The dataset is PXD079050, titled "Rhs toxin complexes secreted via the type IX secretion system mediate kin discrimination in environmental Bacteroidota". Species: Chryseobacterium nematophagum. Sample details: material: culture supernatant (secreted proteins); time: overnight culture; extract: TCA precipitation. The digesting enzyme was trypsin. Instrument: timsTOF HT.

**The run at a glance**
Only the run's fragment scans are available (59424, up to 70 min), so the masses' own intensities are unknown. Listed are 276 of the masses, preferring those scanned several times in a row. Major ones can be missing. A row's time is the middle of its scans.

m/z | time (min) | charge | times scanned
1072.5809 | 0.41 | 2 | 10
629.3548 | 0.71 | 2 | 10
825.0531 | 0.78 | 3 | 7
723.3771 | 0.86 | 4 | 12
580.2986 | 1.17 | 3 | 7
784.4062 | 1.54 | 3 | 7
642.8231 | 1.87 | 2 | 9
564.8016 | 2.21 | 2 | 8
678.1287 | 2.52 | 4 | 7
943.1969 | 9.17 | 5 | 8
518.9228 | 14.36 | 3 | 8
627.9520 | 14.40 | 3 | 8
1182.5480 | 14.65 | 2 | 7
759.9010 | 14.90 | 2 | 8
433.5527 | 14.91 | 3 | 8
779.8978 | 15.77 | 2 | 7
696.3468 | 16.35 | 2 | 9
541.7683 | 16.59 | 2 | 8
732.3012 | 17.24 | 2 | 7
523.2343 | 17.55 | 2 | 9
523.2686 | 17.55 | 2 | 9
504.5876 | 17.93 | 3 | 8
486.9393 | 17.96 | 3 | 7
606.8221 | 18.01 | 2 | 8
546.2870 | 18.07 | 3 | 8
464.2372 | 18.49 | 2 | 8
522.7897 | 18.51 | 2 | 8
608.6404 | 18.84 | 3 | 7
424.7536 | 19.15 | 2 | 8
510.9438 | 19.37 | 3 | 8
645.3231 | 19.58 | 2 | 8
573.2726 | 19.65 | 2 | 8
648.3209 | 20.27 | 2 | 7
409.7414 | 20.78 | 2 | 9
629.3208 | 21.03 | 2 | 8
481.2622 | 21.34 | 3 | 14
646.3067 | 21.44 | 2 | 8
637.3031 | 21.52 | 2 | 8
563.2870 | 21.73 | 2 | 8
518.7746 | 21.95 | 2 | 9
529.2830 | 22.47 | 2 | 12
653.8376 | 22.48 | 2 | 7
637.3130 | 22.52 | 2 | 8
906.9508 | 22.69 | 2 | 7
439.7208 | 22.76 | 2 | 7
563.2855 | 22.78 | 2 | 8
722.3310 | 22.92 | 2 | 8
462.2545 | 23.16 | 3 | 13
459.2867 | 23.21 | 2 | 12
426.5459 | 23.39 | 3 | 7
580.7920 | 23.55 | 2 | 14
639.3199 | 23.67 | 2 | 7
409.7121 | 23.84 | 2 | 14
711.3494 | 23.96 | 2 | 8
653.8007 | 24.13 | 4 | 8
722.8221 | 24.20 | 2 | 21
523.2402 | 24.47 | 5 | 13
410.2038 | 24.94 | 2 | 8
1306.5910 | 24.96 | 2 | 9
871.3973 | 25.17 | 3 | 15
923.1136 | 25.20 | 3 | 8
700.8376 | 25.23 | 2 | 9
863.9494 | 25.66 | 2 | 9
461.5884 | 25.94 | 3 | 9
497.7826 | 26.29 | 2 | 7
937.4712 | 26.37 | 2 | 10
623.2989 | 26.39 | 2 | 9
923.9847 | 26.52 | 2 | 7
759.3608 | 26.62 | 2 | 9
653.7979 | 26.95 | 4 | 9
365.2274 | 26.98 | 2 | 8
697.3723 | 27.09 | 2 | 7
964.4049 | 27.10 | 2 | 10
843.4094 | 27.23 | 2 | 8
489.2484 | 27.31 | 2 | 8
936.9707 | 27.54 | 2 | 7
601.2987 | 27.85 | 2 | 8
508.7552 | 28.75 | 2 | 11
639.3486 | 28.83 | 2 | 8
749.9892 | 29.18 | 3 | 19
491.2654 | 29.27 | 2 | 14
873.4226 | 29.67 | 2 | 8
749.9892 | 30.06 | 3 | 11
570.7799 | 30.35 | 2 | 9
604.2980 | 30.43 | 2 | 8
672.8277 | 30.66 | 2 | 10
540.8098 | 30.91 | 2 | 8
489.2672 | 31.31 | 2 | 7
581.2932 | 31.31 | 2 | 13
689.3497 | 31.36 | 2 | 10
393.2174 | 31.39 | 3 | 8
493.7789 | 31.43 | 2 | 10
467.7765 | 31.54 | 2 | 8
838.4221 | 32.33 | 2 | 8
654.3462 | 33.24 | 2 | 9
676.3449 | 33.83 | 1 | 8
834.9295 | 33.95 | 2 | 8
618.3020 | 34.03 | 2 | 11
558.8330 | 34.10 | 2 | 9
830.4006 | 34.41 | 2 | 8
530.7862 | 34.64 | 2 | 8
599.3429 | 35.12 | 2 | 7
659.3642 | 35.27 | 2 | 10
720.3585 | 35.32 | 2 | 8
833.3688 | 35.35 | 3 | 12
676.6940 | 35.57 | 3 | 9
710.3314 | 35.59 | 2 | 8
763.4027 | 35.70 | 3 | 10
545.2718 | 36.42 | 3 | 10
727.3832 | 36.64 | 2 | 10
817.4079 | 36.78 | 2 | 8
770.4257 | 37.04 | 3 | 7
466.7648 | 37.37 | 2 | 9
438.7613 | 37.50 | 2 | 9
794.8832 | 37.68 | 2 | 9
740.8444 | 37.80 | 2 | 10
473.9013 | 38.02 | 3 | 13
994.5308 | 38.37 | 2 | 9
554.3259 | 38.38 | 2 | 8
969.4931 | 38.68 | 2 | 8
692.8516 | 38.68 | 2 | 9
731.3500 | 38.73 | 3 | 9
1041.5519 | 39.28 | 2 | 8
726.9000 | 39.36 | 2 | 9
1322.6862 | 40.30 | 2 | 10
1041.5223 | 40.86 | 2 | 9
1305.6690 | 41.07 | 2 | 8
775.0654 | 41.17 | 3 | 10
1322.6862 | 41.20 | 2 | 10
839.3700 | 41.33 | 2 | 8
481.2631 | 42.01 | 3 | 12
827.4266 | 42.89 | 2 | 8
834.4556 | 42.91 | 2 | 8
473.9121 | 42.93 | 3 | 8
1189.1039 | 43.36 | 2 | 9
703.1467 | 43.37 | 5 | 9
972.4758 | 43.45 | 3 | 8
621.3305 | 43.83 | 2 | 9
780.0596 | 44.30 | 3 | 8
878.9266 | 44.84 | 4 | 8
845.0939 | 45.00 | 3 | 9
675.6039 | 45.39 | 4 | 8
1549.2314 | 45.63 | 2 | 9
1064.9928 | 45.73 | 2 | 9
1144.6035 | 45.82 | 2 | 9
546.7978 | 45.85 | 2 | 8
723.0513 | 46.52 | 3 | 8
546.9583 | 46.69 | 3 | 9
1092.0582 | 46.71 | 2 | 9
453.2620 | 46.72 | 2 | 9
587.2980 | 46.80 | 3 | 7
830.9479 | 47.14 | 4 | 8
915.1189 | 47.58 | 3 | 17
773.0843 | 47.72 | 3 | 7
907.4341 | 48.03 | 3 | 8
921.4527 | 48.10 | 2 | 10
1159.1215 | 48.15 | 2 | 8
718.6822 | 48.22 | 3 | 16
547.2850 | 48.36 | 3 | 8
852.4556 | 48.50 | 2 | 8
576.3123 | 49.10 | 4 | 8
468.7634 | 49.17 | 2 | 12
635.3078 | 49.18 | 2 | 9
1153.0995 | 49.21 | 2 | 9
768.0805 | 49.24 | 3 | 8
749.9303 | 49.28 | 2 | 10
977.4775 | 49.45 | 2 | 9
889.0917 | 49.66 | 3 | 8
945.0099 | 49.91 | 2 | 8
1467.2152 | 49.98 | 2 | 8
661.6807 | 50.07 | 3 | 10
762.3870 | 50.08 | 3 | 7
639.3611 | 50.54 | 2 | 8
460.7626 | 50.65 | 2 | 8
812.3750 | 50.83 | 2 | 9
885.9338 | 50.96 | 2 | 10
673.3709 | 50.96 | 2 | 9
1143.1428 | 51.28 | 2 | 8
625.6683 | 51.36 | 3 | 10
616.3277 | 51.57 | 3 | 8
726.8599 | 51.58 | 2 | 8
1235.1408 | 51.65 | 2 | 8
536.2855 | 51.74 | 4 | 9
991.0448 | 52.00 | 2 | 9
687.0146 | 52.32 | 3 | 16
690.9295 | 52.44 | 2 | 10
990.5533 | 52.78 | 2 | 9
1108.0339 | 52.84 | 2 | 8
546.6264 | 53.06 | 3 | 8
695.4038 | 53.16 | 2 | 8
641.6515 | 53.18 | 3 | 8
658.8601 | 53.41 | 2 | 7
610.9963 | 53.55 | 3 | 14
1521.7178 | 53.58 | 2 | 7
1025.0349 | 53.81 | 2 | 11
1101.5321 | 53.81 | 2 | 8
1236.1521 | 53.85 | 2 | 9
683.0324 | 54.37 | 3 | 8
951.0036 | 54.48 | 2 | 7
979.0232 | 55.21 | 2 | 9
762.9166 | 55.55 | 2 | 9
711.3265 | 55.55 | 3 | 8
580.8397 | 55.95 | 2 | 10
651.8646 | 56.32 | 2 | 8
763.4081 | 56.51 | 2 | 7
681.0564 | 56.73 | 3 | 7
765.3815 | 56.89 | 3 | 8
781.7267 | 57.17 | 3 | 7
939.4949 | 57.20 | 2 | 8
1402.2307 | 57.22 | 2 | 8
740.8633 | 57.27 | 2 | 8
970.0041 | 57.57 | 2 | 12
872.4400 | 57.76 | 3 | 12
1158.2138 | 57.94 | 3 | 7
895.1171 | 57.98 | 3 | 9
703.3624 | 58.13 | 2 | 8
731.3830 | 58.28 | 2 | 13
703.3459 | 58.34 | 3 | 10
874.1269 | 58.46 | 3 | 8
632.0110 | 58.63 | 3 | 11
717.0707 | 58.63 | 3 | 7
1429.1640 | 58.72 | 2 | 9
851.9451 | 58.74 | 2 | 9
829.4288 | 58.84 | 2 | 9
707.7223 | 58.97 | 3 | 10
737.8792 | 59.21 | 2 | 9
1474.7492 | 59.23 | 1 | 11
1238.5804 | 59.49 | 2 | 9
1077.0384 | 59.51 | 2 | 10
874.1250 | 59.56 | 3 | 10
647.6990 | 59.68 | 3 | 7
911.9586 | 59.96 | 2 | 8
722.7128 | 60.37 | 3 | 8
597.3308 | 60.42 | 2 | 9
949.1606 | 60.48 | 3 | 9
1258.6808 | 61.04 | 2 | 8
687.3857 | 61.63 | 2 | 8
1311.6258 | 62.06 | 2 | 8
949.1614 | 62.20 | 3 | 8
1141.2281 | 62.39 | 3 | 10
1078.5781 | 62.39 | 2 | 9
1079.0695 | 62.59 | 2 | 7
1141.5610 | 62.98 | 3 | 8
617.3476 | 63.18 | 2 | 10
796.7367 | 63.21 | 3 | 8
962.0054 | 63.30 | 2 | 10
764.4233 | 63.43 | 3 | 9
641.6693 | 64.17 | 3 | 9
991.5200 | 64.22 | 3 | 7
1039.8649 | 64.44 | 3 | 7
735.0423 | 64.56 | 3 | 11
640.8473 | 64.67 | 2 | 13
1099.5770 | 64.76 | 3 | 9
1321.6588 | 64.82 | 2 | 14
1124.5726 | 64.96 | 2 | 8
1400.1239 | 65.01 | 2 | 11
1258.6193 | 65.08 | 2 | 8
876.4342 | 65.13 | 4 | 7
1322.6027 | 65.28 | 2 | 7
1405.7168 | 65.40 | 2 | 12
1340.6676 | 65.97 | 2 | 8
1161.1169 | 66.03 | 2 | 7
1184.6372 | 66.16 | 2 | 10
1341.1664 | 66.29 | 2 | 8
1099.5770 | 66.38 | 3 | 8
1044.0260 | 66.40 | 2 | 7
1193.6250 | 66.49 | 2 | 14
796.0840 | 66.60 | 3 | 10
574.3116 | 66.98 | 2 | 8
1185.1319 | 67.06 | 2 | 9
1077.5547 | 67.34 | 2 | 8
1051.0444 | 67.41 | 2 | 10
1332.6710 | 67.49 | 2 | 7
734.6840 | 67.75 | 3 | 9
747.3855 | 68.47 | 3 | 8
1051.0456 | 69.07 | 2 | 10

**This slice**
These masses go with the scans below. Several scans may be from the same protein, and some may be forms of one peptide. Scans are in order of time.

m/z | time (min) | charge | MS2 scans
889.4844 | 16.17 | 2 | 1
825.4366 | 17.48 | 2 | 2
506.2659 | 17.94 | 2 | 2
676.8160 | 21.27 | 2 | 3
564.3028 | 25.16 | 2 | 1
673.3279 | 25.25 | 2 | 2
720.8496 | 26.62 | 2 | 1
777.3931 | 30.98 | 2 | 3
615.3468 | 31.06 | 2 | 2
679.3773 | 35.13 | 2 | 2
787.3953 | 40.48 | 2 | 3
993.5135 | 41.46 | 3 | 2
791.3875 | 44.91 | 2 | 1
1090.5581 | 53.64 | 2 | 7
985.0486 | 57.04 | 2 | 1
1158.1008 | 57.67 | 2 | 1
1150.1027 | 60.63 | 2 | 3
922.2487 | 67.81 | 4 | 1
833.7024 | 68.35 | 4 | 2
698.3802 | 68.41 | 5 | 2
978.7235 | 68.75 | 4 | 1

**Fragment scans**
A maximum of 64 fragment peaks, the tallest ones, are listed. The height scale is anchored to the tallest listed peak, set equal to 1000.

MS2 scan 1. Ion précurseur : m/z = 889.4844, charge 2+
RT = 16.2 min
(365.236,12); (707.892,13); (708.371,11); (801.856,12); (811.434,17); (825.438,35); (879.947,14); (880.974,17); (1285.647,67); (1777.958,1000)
Fragment assignments: 1777.96 -> precursor, 1285.65 -> y13, 825.44 -> y16++, 811.43 -> y8-H2O, 880.97 -> precursor-NH3++, 365.24 -> b3
Best candidate: KHVKPSASNPQGGITEK
Reliability: tentative
Source protein: Large ribosomal subunit protein uL24 (rplX, A0A3M7LGC5), if the peptide is right

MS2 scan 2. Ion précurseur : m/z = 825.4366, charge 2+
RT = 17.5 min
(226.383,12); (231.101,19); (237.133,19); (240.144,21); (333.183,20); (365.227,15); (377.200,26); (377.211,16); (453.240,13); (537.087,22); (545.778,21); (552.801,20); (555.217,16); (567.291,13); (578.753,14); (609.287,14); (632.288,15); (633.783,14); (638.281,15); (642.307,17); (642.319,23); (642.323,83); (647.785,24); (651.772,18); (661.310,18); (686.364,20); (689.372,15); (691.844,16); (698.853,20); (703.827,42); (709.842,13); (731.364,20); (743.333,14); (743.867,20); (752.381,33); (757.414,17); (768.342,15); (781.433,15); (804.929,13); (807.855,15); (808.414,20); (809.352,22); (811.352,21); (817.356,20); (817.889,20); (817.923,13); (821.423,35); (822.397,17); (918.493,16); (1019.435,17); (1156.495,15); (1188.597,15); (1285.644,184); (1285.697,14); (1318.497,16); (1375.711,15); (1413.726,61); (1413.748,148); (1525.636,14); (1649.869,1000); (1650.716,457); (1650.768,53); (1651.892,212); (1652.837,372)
Fragment assignments: 1285.64 -> y13, 1413.73 -> y14, 821.42 -> b8, 752.38 -> b15++, 377.20 -> y3, 698.85 -> y14-NH3++, 743.87 -> b15-NH3++, 237.13 -> b2, 918.49 -> b9, 365.23 -> b3, 1188.60 -> y12, 689.37 -> b7-H2O
Best candidate: HVKPSASNPQGGITEK
Reliability: fairly confident
Source protein: Large ribosomal subunit protein uL24 (rplX, A0A3M7LGC5)

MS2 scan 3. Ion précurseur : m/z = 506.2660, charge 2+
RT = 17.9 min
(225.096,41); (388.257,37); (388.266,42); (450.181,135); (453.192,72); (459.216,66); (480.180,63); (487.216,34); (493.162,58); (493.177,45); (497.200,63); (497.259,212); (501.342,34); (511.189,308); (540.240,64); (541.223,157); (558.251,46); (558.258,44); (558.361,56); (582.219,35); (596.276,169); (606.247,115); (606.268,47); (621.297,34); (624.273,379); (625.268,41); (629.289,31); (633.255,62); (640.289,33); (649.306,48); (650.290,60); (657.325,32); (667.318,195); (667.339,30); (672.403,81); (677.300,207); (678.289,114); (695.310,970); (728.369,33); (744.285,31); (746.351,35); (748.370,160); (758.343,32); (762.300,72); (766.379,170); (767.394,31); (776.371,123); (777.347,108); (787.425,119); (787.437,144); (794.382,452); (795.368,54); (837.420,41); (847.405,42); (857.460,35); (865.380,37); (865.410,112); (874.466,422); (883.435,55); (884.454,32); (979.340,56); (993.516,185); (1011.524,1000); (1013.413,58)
Fragment assignments: 1011.52 -> precursor, 695.31 -> b7, 794.38 -> b8, 874.47 -> y9, 624.27 -> b6, 511.19 -> b5, 497.26 -> precursor-H2O++, 677.30 -> b7-H2O, 667.32 -> a7, 766.38 -> a8, 596.28 -> a6, 776.37 -> b8-H2O, 787.43 -> y8, 678.29 -> b7-NH3, 865.41 -> b9, 777.35 -> b8-NH3, 672.40 -> y7, 558.36 -> y6, 606.27 -> b6-H2O, 493.18 -> b5-H2O, 847.41 -> b9-H2O, 225.10 -> b2, 837.42 -> a9, 388.26 -> y4, 501.34 -> y5
Best candidate: HSDNGLAVAK
Reliability: confident
Source protein: Cystathionine gamma-synthase (D1632_07200, A0A3M7LBQ6)

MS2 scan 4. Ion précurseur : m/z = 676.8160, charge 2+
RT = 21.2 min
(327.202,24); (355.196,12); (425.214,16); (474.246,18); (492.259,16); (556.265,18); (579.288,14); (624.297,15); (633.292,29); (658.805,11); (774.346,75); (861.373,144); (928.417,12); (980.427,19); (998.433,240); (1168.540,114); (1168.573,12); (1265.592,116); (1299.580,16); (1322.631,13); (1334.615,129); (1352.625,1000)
Fragment assignments: 1352.63 -> precursor, 998.43 -> y8, 861.37 -> y7, 1265.59 -> y11, 1168.54 -> y10, 774.35 -> y6, 633.29 -> y11++, 327.20 -> a4, 980.43 -> y8-H2O, 556.27 -> y9++, 474.25 -> b5-H2O, 492.26 -> b5, 425.21 -> y3, 624.30 -> y11-H2O++, 579.29 -> b6, 355.20 -> b4, 928.42 -> b9
Best candidate: SPGIHSGYEYSR
Reliability: confident
Source protein: Cystathionine gamma-synthase (D1632_07200, A0A3M7LBQ6)

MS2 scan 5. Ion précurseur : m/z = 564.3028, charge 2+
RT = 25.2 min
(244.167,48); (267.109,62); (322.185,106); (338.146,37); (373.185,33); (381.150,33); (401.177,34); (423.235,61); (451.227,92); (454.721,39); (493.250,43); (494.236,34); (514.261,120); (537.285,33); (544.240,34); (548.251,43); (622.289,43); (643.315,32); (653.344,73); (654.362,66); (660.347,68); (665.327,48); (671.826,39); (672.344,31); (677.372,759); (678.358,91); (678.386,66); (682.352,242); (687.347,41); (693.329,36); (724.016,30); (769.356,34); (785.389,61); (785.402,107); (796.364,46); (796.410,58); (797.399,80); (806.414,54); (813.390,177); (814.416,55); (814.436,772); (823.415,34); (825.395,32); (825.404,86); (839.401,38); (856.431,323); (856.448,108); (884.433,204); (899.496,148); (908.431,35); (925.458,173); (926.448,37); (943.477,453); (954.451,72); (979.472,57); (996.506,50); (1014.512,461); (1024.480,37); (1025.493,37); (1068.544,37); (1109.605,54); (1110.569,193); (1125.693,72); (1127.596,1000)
Fragment assignments: 1127.60 -> precursor, 814.44 -> y6, 677.37 -> y5, 1014.51 -> y8, 943.48 -> y7, 925.46 -> y7-H2O, 322.19 -> y2, 451.23 -> b4, 678.36 -> b6, 797.40 -> y6-NH3, 660.35 -> b6-H2O, 267.11 -> internal EH, 423.24 -> a4, 806.41 -> b7, 996.51 -> y8-H2O, 493.25 -> internal HNLQ, 548.25 -> b5-NH3, 338.15 -> internal AEH, 926.45 -> y7-NH3, 494.24 -> internal EHNL, 381.15 -> internal EHN
Best candidate: LAEHNLQFR
Reliability: confident
Source protein: Glycosyl hydrolase (D1632_09345, A0A3M7LE84)

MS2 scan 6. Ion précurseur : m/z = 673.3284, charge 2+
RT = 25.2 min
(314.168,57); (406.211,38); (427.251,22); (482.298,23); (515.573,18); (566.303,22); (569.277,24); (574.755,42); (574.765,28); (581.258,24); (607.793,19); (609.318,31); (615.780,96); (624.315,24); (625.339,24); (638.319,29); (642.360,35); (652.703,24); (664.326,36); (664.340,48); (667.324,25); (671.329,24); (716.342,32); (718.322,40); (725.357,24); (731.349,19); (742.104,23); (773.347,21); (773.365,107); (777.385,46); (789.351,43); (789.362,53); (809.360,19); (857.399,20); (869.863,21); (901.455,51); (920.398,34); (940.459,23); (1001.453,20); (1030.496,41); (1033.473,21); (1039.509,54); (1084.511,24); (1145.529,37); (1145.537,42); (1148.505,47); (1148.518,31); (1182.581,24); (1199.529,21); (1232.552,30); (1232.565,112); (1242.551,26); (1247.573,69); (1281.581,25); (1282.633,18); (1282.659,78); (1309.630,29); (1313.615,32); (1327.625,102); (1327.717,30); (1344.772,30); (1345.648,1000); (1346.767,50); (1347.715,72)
Fragment assignments: 1345.65 -> precursor, 1232.57 -> y10, 773.37 -> y6, 1039.51 -> b9, 901.46 -> y7, 777.39 -> b7, 1030.50 -> y8, 406.21 -> y3, 1145.53 -> y9, 664.33 -> precursor-H2O++, 716.34 -> y5, 569.28 -> y4, 940.46 -> b8, 1199.53 -> b10
Best candidate: ISDEKGFYVC[Carbamidomethyl]K
Reliability: confident
Source protein: Glycosyl hydrolase (D1632_09345, A0A3M7LE84)

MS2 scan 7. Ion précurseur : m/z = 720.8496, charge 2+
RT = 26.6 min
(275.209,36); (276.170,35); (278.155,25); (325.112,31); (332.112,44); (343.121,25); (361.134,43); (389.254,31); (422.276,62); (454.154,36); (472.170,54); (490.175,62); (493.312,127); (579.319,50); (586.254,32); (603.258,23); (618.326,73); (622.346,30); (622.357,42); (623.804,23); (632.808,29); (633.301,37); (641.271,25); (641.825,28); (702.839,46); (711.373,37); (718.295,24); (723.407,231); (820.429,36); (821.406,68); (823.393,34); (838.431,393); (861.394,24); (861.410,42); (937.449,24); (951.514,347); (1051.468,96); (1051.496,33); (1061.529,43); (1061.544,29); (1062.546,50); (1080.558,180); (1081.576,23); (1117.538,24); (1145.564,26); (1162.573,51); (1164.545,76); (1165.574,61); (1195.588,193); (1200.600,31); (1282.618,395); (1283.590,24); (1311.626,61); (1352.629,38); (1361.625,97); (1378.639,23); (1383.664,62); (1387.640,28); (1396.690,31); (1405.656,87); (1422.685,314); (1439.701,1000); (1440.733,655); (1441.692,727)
Fragment assignments: 1282.62 -> y11, 838.43 -> y7, 951.51 -> y8, 723.41 -> y6, 1195.59 -> y10, 1080.56 -> y9, 493.31 -> y4, 821.41 -> y7-NH3, 1383.66 -> y12, 422.28 -> y3, 490.18 -> b5, 472.17 -> b5-H2O, 1062.55 -> y9-H2O, 332.11 -> internal SDE, 361.13 -> b4, 622.36 -> y5, 633.30 -> y11-NH3++, 275.21 -> y2, 820.43 -> y7-H2O, 632.81 -> y11-H2O++, 343.12 -> b4-H2O, 718.30 -> b7, 603.26 -> b6
Best candidate: GTSDELDTEAFKK
Reliability: confident
Source protein: Leucine--tRNA ligase (leuS, A0A3M7L694)
Apparently also in the isolation window: KFINDQDTVTMK (2+), giving 276.17 -> b2, 278.16 -> y2, 389.25 -> b3, 579.32 -> y5, 618.33 -> b5, 861.41 -> b7, 1051.47 -> y9, 1061.53 -> b9, 1162.57 -> b10, 1311.63 -> y11

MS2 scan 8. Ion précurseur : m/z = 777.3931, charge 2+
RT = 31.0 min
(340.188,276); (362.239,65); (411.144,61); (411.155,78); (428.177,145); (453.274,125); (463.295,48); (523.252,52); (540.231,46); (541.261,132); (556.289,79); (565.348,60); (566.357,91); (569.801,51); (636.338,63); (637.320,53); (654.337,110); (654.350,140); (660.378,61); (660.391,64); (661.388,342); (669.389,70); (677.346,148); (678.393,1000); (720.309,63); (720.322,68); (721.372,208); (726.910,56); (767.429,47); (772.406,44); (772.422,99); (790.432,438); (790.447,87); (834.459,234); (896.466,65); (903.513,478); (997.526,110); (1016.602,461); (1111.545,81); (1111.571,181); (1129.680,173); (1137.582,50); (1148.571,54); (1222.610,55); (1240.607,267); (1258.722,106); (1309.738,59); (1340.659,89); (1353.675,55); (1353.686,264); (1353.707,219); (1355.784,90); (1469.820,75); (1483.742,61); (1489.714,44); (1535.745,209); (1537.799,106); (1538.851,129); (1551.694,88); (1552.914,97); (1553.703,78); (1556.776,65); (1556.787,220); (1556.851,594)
Fragment assignments: 1240.61 -> y10, 1353.69 -> y11, 834.46 -> y7, 721.37 -> y6, 1111.57 -> y9, 677.35 -> y11++, 997.53 -> y8, 556.29 -> y9++, 720.32 -> b6, 362.24 -> y3, 1222.61 -> y10-H2O, 463.30 -> y4, 540.23 -> b5-NH3
Best candidate: AEIENYIEETSKK
Reliability: confident
Source protein: Leucine--tRNA ligase (leuS, A0A3M7L694)

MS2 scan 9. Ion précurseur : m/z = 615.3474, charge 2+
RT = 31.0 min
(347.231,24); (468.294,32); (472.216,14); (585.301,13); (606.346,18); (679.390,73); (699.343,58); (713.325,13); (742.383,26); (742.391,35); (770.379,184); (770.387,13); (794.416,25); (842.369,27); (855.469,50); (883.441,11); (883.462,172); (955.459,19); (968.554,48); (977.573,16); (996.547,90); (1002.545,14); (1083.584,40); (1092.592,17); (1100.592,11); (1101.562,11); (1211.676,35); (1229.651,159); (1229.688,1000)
Fragment assignments: 1229.69 -> precursor, 770.38 -> b7, 883.46 -> b8, 996.55 -> b9, 699.34 -> b6, 855.47 -> a8, 968.55 -> a9, 1083.58 -> b10, 742.38 -> a7, 347.23 -> y3, 606.35 -> precursor-H2O++, 472.22 -> b4, 1002.55 -> y9, 585.30 -> b5
Best candidate: ARDELNALISK
Reliability: confident
Source protein: Uncharacterized protein (D1631_17335, A0A3M7TMQ6)

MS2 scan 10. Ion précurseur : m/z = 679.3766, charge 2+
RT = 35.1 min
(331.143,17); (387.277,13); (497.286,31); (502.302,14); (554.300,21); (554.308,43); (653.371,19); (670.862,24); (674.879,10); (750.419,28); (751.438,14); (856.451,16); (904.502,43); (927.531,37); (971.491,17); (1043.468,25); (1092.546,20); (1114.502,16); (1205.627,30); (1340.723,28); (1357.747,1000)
Fragment assignments: 1357.75 -> precursor, 670.86 -> precursor-NH3++, 971.49 -> b9, 856.45 -> b8, 502.30 -> y4, 387.28 -> y3
Best candidate: RAELGITDDLVR
Reliability: tentative
Source protein: Cystathionine gamma-synthase (D1632_07200, A0A3M7LBQ6), if the peptide is right

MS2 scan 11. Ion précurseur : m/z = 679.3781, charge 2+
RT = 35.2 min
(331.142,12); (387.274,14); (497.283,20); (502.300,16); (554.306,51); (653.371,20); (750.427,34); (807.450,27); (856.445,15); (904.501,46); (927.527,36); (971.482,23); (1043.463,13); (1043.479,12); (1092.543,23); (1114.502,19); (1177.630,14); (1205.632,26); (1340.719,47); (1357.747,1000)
Fragment assignments: 1357.75 -> precursor, 971.48 -> b9, 502.30 -> y4, 856.45 -> b8, 387.27 -> y3
Best candidate: RAELGITDDLVR
Reliability: tentative
Source protein: Cystathionine gamma-synthase (D1632_07200, A0A3M7LBQ6), if the peptide is right

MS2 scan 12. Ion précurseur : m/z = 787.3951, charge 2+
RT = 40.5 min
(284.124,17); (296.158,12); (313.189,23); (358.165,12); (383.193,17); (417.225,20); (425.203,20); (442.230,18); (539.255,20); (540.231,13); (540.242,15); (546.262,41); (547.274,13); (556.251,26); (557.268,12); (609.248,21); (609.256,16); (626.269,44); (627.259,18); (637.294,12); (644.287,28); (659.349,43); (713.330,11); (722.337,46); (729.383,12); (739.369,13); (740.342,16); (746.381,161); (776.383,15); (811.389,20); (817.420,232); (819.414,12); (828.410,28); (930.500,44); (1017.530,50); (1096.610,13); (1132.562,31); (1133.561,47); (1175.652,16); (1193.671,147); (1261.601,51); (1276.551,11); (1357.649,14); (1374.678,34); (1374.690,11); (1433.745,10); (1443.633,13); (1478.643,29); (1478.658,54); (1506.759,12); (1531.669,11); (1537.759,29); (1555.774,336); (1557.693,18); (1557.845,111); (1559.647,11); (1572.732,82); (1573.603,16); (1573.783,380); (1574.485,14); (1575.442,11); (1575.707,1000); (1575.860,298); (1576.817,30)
Fragment assignments: 1573.78 -> precursor, 817.42 -> y8, 746.38 -> y7, 1261.60 -> y12, 1017.53 -> y10, 930.50 -> y9, 659.35 -> y6, 546.26 -> y5, 1132.56 -> y11, 828.41 -> b8, 644.29 -> b6, 313.19 -> b3, 417.23 -> y4, 539.26 -> b5-H2O, 425.20 -> b4-NH3, 811.39 -> b8-NH3, 627.26 -> b6-NH3, 442.23 -> b4, 740.34 -> b7-NH3, 1357.65 -> y13-NH3, 739.37 -> b7-H2O, 540.23 -> b5-NH3, 296.16 -> b3-NH3, 1374.69 -> y13
Best candidate: QALEDSLASIENGAR
Reliability: confident
Source protein: Cystathionine gamma-synthase (D1632_07200, A0A3M7LBQ6)

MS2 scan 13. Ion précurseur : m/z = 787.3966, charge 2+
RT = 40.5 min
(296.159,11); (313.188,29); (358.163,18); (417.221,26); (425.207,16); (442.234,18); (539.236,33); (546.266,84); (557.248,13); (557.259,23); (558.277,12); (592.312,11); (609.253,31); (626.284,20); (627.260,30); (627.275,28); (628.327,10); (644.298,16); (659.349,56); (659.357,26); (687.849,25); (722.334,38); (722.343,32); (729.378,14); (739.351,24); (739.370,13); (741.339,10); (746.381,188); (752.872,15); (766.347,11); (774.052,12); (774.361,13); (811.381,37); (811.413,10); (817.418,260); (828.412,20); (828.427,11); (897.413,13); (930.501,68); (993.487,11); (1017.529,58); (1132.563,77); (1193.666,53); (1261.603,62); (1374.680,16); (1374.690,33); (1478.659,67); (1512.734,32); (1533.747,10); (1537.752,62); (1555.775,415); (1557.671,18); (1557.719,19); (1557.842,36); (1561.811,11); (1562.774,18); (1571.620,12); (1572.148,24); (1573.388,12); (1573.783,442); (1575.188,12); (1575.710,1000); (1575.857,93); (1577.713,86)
The same precursor as scan 12 and at about the same time. Recurring here: scan 12's y6, y7, y8, y9, y10, y11, y12 and y13.
Fragment assignments: 1573.78 -> precursor, 817.42 -> y8, 746.38 -> y7, 546.27 -> y5, 1132.56 -> y11, 930.50 -> y9, 1261.60 -> y12, 1017.53 -> y10, 659.35 -> y6, 811.38 -> b8-NH3, 1374.69 -> y13, 627.26 -> b6-NH3, 313.19 -> b3, 417.22 -> y4, 687.85 -> y13++, 557.26 -> b5, 828.41 -> b8, 626.28 -> b6-H2O, 442.23 -> b4, 358.16 -> internal LED, 425.21 -> b4-NH3, 739.37 -> b7-H2O, 558.28 -> y11-NH3++, 296.16 -> b3-NH3
Best candidate: QALEDSLASIENGAR
Reliability: confident
Source protein: Cystathionine gamma-synthase (D1632_07200, A0A3M7LBQ6)

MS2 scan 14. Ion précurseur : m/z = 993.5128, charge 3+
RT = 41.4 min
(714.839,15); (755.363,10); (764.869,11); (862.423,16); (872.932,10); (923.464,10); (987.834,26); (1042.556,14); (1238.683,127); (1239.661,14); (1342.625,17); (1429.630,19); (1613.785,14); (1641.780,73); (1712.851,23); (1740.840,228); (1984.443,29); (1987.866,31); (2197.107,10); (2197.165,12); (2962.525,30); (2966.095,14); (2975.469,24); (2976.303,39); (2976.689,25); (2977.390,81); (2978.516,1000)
Fragment assignments: 2978.52 -> precursor, 1740.84 -> b17, 1238.68 -> y11, 1641.78 -> b16, 987.83 -> precursor-NH3+++, 1712.85 -> a17, 862.42 -> b17-NH3++, 714.84 -> b14++, 1613.79 -> a16, 1042.56 -> y9, 2197.11 -> b21, 755.36 -> b15-H2O++
Best candidate: VIHGGQHHESTTGSVNVPVFLTSTFAQK
Reliability: tentative
Source protein: Cystathionine gamma-synthase (D1632_07200, A0A3M7LBQ6), if the peptide is right

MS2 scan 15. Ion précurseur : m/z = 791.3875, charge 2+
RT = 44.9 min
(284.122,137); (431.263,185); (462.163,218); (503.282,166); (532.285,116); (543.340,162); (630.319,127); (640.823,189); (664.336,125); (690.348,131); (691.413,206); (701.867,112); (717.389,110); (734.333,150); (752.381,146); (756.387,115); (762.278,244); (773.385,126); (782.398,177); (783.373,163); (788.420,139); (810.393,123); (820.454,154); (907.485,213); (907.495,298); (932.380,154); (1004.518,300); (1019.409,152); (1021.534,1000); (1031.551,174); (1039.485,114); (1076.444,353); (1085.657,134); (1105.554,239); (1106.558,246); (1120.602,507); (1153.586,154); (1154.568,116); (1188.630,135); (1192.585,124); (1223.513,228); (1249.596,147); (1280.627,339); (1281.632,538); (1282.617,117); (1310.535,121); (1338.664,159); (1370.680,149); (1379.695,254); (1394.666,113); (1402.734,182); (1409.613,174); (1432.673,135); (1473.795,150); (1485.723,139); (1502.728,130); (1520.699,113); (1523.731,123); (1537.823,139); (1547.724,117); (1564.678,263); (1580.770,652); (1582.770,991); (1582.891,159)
Fragment assignments: 1021.53 -> y9, 1120.60 -> y10, 1280.63 -> y11, 1379.70 -> y12, 462.16 -> b4, 907.49 -> y8, 691.41 -> y6, 640.82 -> y11++, 431.26 -> y4, 820.45 -> y7, 284.12 -> b3-H2O, 690.35 -> y12++
Best candidate: DSVC[Carbamidomethyl]VNSEFLNGLK
Reliability: confident
Source protein: Leucine--tRNA ligase (leuS, A0A3M7L694)

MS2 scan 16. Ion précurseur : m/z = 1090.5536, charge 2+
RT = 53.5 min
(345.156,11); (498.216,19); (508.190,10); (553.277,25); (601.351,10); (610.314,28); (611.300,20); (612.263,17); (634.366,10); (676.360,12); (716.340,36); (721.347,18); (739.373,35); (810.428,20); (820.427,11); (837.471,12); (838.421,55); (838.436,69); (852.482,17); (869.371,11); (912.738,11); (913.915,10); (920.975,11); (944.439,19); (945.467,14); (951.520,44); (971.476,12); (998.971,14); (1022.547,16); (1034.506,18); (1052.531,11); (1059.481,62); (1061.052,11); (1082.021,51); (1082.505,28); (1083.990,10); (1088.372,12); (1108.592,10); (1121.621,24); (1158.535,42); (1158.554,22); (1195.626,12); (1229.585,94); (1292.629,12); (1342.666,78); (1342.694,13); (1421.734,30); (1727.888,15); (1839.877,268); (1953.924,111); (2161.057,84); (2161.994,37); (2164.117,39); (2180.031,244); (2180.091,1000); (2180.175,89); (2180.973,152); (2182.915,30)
Fragment assignments: 2180.09 -> precursor, 1839.88 -> y17, 1953.92 -> y18, 1229.59 -> y11, 1342.67 -> y12, 838.44 -> b8, 1059.48 -> y9, 1082.02 -> precursor-NH3++, 951.52 -> b9, 1158.54 -> y10, 716.34 -> y6, 739.37 -> b7, 610.31 -> b6, 553.28 -> y5, 1121.62 -> b11, 944.44 -> y8, 721.35 -> b7-H2O, 1022.55 -> b10, 820.43 -> b8-H2O
Best candidate: LLNPGDEVIAVDDLYGGTYR
Reliability: confident
Source protein: Cystathionine gamma-synthase (D1632_07200, A0A3M7LBQ6)

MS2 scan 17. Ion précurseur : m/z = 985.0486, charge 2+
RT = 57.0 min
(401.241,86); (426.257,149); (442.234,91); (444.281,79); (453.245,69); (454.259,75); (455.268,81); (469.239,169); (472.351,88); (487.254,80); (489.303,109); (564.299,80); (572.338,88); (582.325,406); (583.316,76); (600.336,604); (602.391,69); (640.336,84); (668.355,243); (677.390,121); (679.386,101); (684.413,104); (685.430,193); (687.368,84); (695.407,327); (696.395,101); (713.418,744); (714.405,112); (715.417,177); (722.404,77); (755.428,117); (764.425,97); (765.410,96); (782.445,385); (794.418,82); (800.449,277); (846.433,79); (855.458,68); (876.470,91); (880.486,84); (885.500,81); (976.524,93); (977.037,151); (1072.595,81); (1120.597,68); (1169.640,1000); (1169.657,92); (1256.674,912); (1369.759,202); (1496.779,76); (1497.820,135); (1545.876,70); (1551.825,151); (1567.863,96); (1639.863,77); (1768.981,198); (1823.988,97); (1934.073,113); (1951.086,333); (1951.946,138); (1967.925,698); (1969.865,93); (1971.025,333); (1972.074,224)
Fragment assignments: 1169.64 -> y10, 1256.67 -> y11, 713.42 -> b7, 600.34 -> b6, 582.33 -> b6-H2O, 782.45 -> b8-H2O, 695.41 -> b7-H2O, 800.45 -> b8, 1369.76 -> y12, 1768.98 -> y16, 1551.83 -> y14-NH3, 1497.82 -> y13, 696.40 -> b7-NH3, 976.52 -> precursor-NH3++, 876.47 -> y16-NH3++, 472.35 -> y4, 572.34 -> a6, 401.24 -> b4, 880.49 -> b9-NH3, 1072.60 -> y9, 583.32 -> b6-NH3
Best candidate: ISLSAQLSPQEVEDLVIK
Reliability: fairly confident
Source protein: Leucine--tRNA ligase (leuS, A0A3M7L694)

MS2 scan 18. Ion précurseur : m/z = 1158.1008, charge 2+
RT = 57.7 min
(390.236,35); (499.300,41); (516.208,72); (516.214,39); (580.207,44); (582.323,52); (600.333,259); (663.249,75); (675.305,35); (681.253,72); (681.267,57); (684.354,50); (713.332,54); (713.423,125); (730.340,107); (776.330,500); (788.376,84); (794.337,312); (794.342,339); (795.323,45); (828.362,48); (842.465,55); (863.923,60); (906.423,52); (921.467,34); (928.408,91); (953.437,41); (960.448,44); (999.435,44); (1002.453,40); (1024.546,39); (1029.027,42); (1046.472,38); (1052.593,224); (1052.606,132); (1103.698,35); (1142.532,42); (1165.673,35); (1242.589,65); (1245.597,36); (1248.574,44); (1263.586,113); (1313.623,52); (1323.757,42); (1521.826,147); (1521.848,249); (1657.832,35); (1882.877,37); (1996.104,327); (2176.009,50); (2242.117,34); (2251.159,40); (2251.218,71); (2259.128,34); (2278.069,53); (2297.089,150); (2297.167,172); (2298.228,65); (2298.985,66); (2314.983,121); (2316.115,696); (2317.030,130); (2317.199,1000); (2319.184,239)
Fragment assignments: 776.33 -> b7-H2O, 1996.10 -> y18, 794.34 -> b7, 600.33 -> y5, 1521.85 -> y14, 1052.59 -> y9, 713.42 -> y6, 1263.59 -> b12, 730.34 -> b7-CH4SO, 663.25 -> b6-H2O, 681.25 -> b6, 516.21 -> b5-CH4SO, 842.47 -> y7, 582.32 -> y5-H2O, 580.21 -> b5, 1323.76 -> y12, 1245.60 -> b12-H2O, 1165.67 -> y10
Best candidate: DGM[Oxidation]PYTLPTSALPLELPQVEK
Reliability: confident
Source protein: Leucine--tRNA ligase (leuS, A0A3M7L694)

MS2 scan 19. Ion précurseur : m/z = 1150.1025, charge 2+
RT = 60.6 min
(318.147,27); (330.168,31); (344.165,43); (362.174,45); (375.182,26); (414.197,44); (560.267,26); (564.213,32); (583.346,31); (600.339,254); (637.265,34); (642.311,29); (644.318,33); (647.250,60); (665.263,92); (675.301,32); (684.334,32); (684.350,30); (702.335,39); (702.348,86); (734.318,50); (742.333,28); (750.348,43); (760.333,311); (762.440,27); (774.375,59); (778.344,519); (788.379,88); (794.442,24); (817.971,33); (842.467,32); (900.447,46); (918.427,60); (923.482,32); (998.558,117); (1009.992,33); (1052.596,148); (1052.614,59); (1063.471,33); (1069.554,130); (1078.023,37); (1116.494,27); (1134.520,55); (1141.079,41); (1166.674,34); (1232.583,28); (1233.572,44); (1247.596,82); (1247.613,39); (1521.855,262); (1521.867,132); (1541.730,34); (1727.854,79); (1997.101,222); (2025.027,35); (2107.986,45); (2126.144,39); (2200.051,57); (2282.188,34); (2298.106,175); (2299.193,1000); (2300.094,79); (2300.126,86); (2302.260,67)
Against scan 18, the neutral mass is about 16.00 Da lighter. Shared peaks include that scan's y5, y7, y9 and y14. Shifted by that mass: scan 18's b5 to 564.21, b6 to 665.26, b7 to 778.34, b12 to 1247.60.
Fragment assignments: 2299.19 -> precursor, 778.34 -> b7, 760.33 -> b7-H2O, 1521.86 -> y14, 600.34 -> y5, 1052.60 -> y9, 998.56 -> y18++, 665.26 -> b6, 1247.60 -> b12, 647.25 -> b6-H2O, 1134.52 -> b11, 362.17 -> internal PYT, 750.35 -> a7, 1141.08 -> precursor-H2O++, 637.27 -> a6, 817.97 -> y15++, 1063.47 -> b10, 842.47 -> y7, 564.21 -> b5, 583.35 -> y10++, 1116.49 -> b11-H2O
Best candidate: DGMPYTLPTSALPLELPQVEK
Reliability: fairly confident
Source protein: Leucine--tRNA ligase (leuS, A0A3M7L694)

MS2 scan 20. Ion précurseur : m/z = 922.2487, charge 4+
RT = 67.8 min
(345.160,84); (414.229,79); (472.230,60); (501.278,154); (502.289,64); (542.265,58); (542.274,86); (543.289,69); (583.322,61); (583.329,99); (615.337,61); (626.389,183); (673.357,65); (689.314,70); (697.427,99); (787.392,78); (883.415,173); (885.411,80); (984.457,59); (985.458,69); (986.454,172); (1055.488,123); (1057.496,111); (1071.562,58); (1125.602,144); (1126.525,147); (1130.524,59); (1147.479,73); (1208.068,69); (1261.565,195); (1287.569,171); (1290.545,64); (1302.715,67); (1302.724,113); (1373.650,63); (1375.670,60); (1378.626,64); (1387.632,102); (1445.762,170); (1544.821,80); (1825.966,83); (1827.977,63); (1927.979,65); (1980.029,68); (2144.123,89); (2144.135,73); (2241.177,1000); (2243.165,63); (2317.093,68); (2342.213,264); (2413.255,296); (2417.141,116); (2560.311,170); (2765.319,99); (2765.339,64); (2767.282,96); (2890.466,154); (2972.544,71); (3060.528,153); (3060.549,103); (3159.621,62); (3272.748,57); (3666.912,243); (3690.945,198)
Fragment assignments: 2241.18 -> y20, 2413.26 -> y22, 2342.21 -> y21, 626.39 -> b6, 1445.76 -> b14, 2560.31 -> y23, 2890.47 -> y26, 3060.55 -> y28, 697.43 -> b7, 2144.12 -> y19, 414.23 -> b4, 543.29 -> y5, 3159.62 -> y29, 3272.75 -> y30
Best candidate: GKDILVAVDNTFATPYIQRPIDLGADIVM[Oxidation]HSATK
Reliability: fairly confident
Source protein: Cystathionine gamma-synthase (D1632_07200, A0A3M7LBQ6)

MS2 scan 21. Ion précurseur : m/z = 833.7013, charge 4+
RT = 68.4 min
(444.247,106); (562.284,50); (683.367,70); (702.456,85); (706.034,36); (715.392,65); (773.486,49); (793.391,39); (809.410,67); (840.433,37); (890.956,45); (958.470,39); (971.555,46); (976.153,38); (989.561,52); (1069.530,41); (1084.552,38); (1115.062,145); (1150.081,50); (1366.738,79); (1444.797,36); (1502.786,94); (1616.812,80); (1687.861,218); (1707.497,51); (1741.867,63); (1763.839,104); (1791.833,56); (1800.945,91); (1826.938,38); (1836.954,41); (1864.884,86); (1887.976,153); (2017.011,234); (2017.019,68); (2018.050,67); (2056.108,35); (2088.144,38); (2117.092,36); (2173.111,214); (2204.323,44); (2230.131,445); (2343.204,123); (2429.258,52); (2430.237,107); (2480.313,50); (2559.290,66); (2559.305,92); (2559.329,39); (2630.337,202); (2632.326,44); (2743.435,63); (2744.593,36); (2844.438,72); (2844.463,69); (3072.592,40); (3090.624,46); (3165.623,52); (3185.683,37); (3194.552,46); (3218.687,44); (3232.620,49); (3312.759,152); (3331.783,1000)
Fragment assignments: 3331.78 -> precursor, 2230.13 -> y22, 1687.86 -> y16, 2173.11 -> y21, 2630.34 -> y26, 1887.98 -> y18, 2343.20 -> y23, 2430.24 -> y24, 444.25 -> y4, 1502.79 -> y14, 1800.95 -> y17, 702.46 -> b6, 1616.81 -> y15, 683.37 -> y13++, 2844.46 -> y28, 2017.02 -> y19, 2559.29 -> y25, 715.39 -> y7, 2743.44 -> y27, 989.56 -> b9, 2480.31 -> b24, 773.49 -> b7, 971.56 -> b9-H2O, 3090.62 -> y30, 3218.69 -> y31, 3072.59 -> y30-H2O, 1084.55 -> y10, 3185.68 -> b31, 706.03 -> y20+++, 1444.80 -> b14
Best candidate: LKVFTLAESLGGVESLANHPALMTHASIPAEK
Reliability: confident
Source protein: Cystathionine gamma-synthase (D1632_07200, A0A3M7LBQ6)

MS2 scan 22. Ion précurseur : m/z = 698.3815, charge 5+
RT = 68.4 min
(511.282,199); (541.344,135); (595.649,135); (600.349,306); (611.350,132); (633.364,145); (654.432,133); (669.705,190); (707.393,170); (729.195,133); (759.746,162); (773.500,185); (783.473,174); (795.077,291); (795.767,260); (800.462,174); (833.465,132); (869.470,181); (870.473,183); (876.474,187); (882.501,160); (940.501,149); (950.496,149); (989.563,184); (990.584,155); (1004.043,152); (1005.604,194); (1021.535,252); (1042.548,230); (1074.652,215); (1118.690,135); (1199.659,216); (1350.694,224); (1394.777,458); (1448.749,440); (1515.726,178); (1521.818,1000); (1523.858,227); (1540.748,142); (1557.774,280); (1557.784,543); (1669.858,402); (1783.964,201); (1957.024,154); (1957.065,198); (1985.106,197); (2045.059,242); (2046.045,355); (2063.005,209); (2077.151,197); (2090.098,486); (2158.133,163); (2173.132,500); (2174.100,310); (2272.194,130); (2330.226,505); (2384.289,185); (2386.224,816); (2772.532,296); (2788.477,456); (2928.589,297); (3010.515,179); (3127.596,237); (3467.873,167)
Compared with scan 21, the neutral mass is about 156.10 Da heavier. Shared peaks include that scan's b7 and b9. Shifted by that mass: that scan's y4 to 600.35 (y5 here), y17 to 1957.02 (y18 here), y19 to 2173.13 (y20 here), y22 to 2386.22 (y23 here).
Fragment assignments: 1521.82 -> y14, 2386.22 -> y23, 2173.13 -> y20, 600.35 -> y5, 1199.66 -> b12-NH3, 773.50 -> b7, 989.56 -> b9, 800.46 -> y7, 1957.02 -> y18, 2272.19 -> y21
Best candidate: LKVFTLAESLGGVESLANHPALMTHASIPAEKR
Reliability: fairly confident
Source protein: Cystathionine gamma-synthase (D1632_07200, A0A3M7LBQ6)

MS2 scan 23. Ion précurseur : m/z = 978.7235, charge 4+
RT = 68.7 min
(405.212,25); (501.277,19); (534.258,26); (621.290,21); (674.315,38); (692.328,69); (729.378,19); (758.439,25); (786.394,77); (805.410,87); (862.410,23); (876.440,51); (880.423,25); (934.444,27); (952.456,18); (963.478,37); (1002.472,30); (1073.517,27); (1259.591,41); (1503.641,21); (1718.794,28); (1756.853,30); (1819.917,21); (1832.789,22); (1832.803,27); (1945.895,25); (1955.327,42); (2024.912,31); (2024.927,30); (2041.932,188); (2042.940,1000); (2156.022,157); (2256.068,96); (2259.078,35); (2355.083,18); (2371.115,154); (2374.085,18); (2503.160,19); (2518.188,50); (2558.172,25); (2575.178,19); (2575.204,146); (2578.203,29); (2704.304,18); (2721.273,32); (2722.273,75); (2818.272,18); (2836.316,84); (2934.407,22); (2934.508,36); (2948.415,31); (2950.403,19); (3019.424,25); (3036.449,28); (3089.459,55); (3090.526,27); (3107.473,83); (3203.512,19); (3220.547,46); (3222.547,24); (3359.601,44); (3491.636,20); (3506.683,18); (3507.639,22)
Fragment assignments: 2042.94 -> y18, 2156.02 -> y19, 2371.12 -> y21, 2575.20 -> y23, 805.41 -> b8, 2836.32 -> y25, 3107.47 -> y28, 2722.27 -> y24, 692.33 -> b7, 3089.46 -> y28-H2O, 876.44 -> b9, 2518.19 -> y22, 3220.55 -> y29, 1259.59 -> y22++, 674.32 -> b7-H2O, 963.48 -> b10, 1756.85 -> b17, 2024.93 -> y18-H2O, 3036.45 -> y27, 1832.80 -> y16, 534.26 -> b5, 2558.17 -> y23-NH3, 1945.90 -> y17, 3019.42 -> y27-NH3, 405.21 -> b4, 3507.64 -> y32, 1503.64 -> y13, 621.29 -> b6, 3203.51 -> y29-NH3
Best candidate: GYALESAIASLNFGFNTLPIDTIYAHAHSENMSSNR
Reliability: fairly confident
Source protein: N-acetyltransferase (D1632_07170, A0A3M7LBI5)

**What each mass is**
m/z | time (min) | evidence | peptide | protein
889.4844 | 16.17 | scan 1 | KHVKPSASNPQGGITEK (uncertain) | rplX, if the peptide is right
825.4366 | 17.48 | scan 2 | HVKPSASNPQGGITEK | rplX
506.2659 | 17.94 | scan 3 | HSDNGLAVAK | Cystathionine gamma-synthase (A0A3M7LBQ6)
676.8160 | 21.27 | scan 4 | SPGIHSGYEYSR | Cystathionine gamma-synthase (A0A3M7LBQ6)
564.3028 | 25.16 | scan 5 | LAEHNLQFR | Glycosyl hydrolase (A0A3M7LE84)
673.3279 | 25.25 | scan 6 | ISDEKGFYVC[Carbamidomethyl]K | Glycosyl hydrolase (A0A3M7LE84)
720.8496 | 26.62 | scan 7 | GTSDELDTEAFKK | leuS
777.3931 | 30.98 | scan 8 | AEIENYIEETSKK | leuS
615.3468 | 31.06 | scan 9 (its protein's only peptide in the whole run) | ARDELNALISK | Uncharacterized protein (A0A3M7TMQ6) (rests on one peptide)
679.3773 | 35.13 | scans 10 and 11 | RAELGITDDLVR (uncertain) | Cystathionine gamma-synthase (A0A3M7LBQ6), if the peptide is right
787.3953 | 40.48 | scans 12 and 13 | QALEDSLASIENGAR | Cystathionine gamma-synthase (A0A3M7LBQ6)
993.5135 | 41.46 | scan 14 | VIHGGQHHESTTGSVNVPVFLTSTFAQK (uncertain) | Cystathionine gamma-synthase (A0A3M7LBQ6), if the peptide is right
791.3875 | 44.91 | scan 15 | DSVC[Carbamidomethyl]VNSEFLNGLK | leuS
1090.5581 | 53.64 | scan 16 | LLNPGDEVIAVDDLYGGTYR | Cystathionine gamma-synthase (A0A3M7LBQ6)
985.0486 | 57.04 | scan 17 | ISLSAQLSPQEVEDLVIK | leuS
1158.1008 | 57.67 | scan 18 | DGM[Oxidation]PYTLPTSALPLELPQVEK | leuS
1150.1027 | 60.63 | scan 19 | DGMPYTLPTSALPLELPQVEK | leuS
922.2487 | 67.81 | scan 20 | GKDILVAVDNTFATPYIQRPIDLGADIVM[Oxidation]HSATK | Cystathionine gamma-synthase (A0A3M7LBQ6)
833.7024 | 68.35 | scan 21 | LKVFTLAESLGGVESLANHPALMTHASIPAEK | Cystathionine gamma-synthase (A0A3M7LBQ6)
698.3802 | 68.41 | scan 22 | LKVFTLAESLGGVESLANHPALMTHASIPAEKR | Cystathionine gamma-synthase (A0A3M7LBQ6)
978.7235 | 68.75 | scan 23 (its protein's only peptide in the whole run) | GYALESAIASLNFGFNTLPIDTIYAHAHSENMSSNR | N-acetyltransferase (A0A3M7LBI5) (rests on one peptide)

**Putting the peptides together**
- Scans 3, 4, 12, 13, 16, 20, 21 and 22: 7 peptides of Cystathionine gamma-synthase (D1632_07200, A0A3M7LBQ6). These scans cover residues 35-46, 53-67, 84-103, 162-195, 252-261 and 316-348 of its 379 residues. Scans 10, 11 and 14 may belong here too.
- Scans 5 and 6: 2 peptides of Glycosyl hydrolase (D1632_09345, A0A3M7LE84). These scans cover residues 69-77 and 311-321 of its 342 residues.
- Scans 7, 8, 15, 17, 18 and 19: 5 peptides of Leucine--tRNA ligase (leuS, A0A3M7L694). These scans cover residues 333-345, 432-445, 492-512, 675-687 and 892-909 of its 937 residues.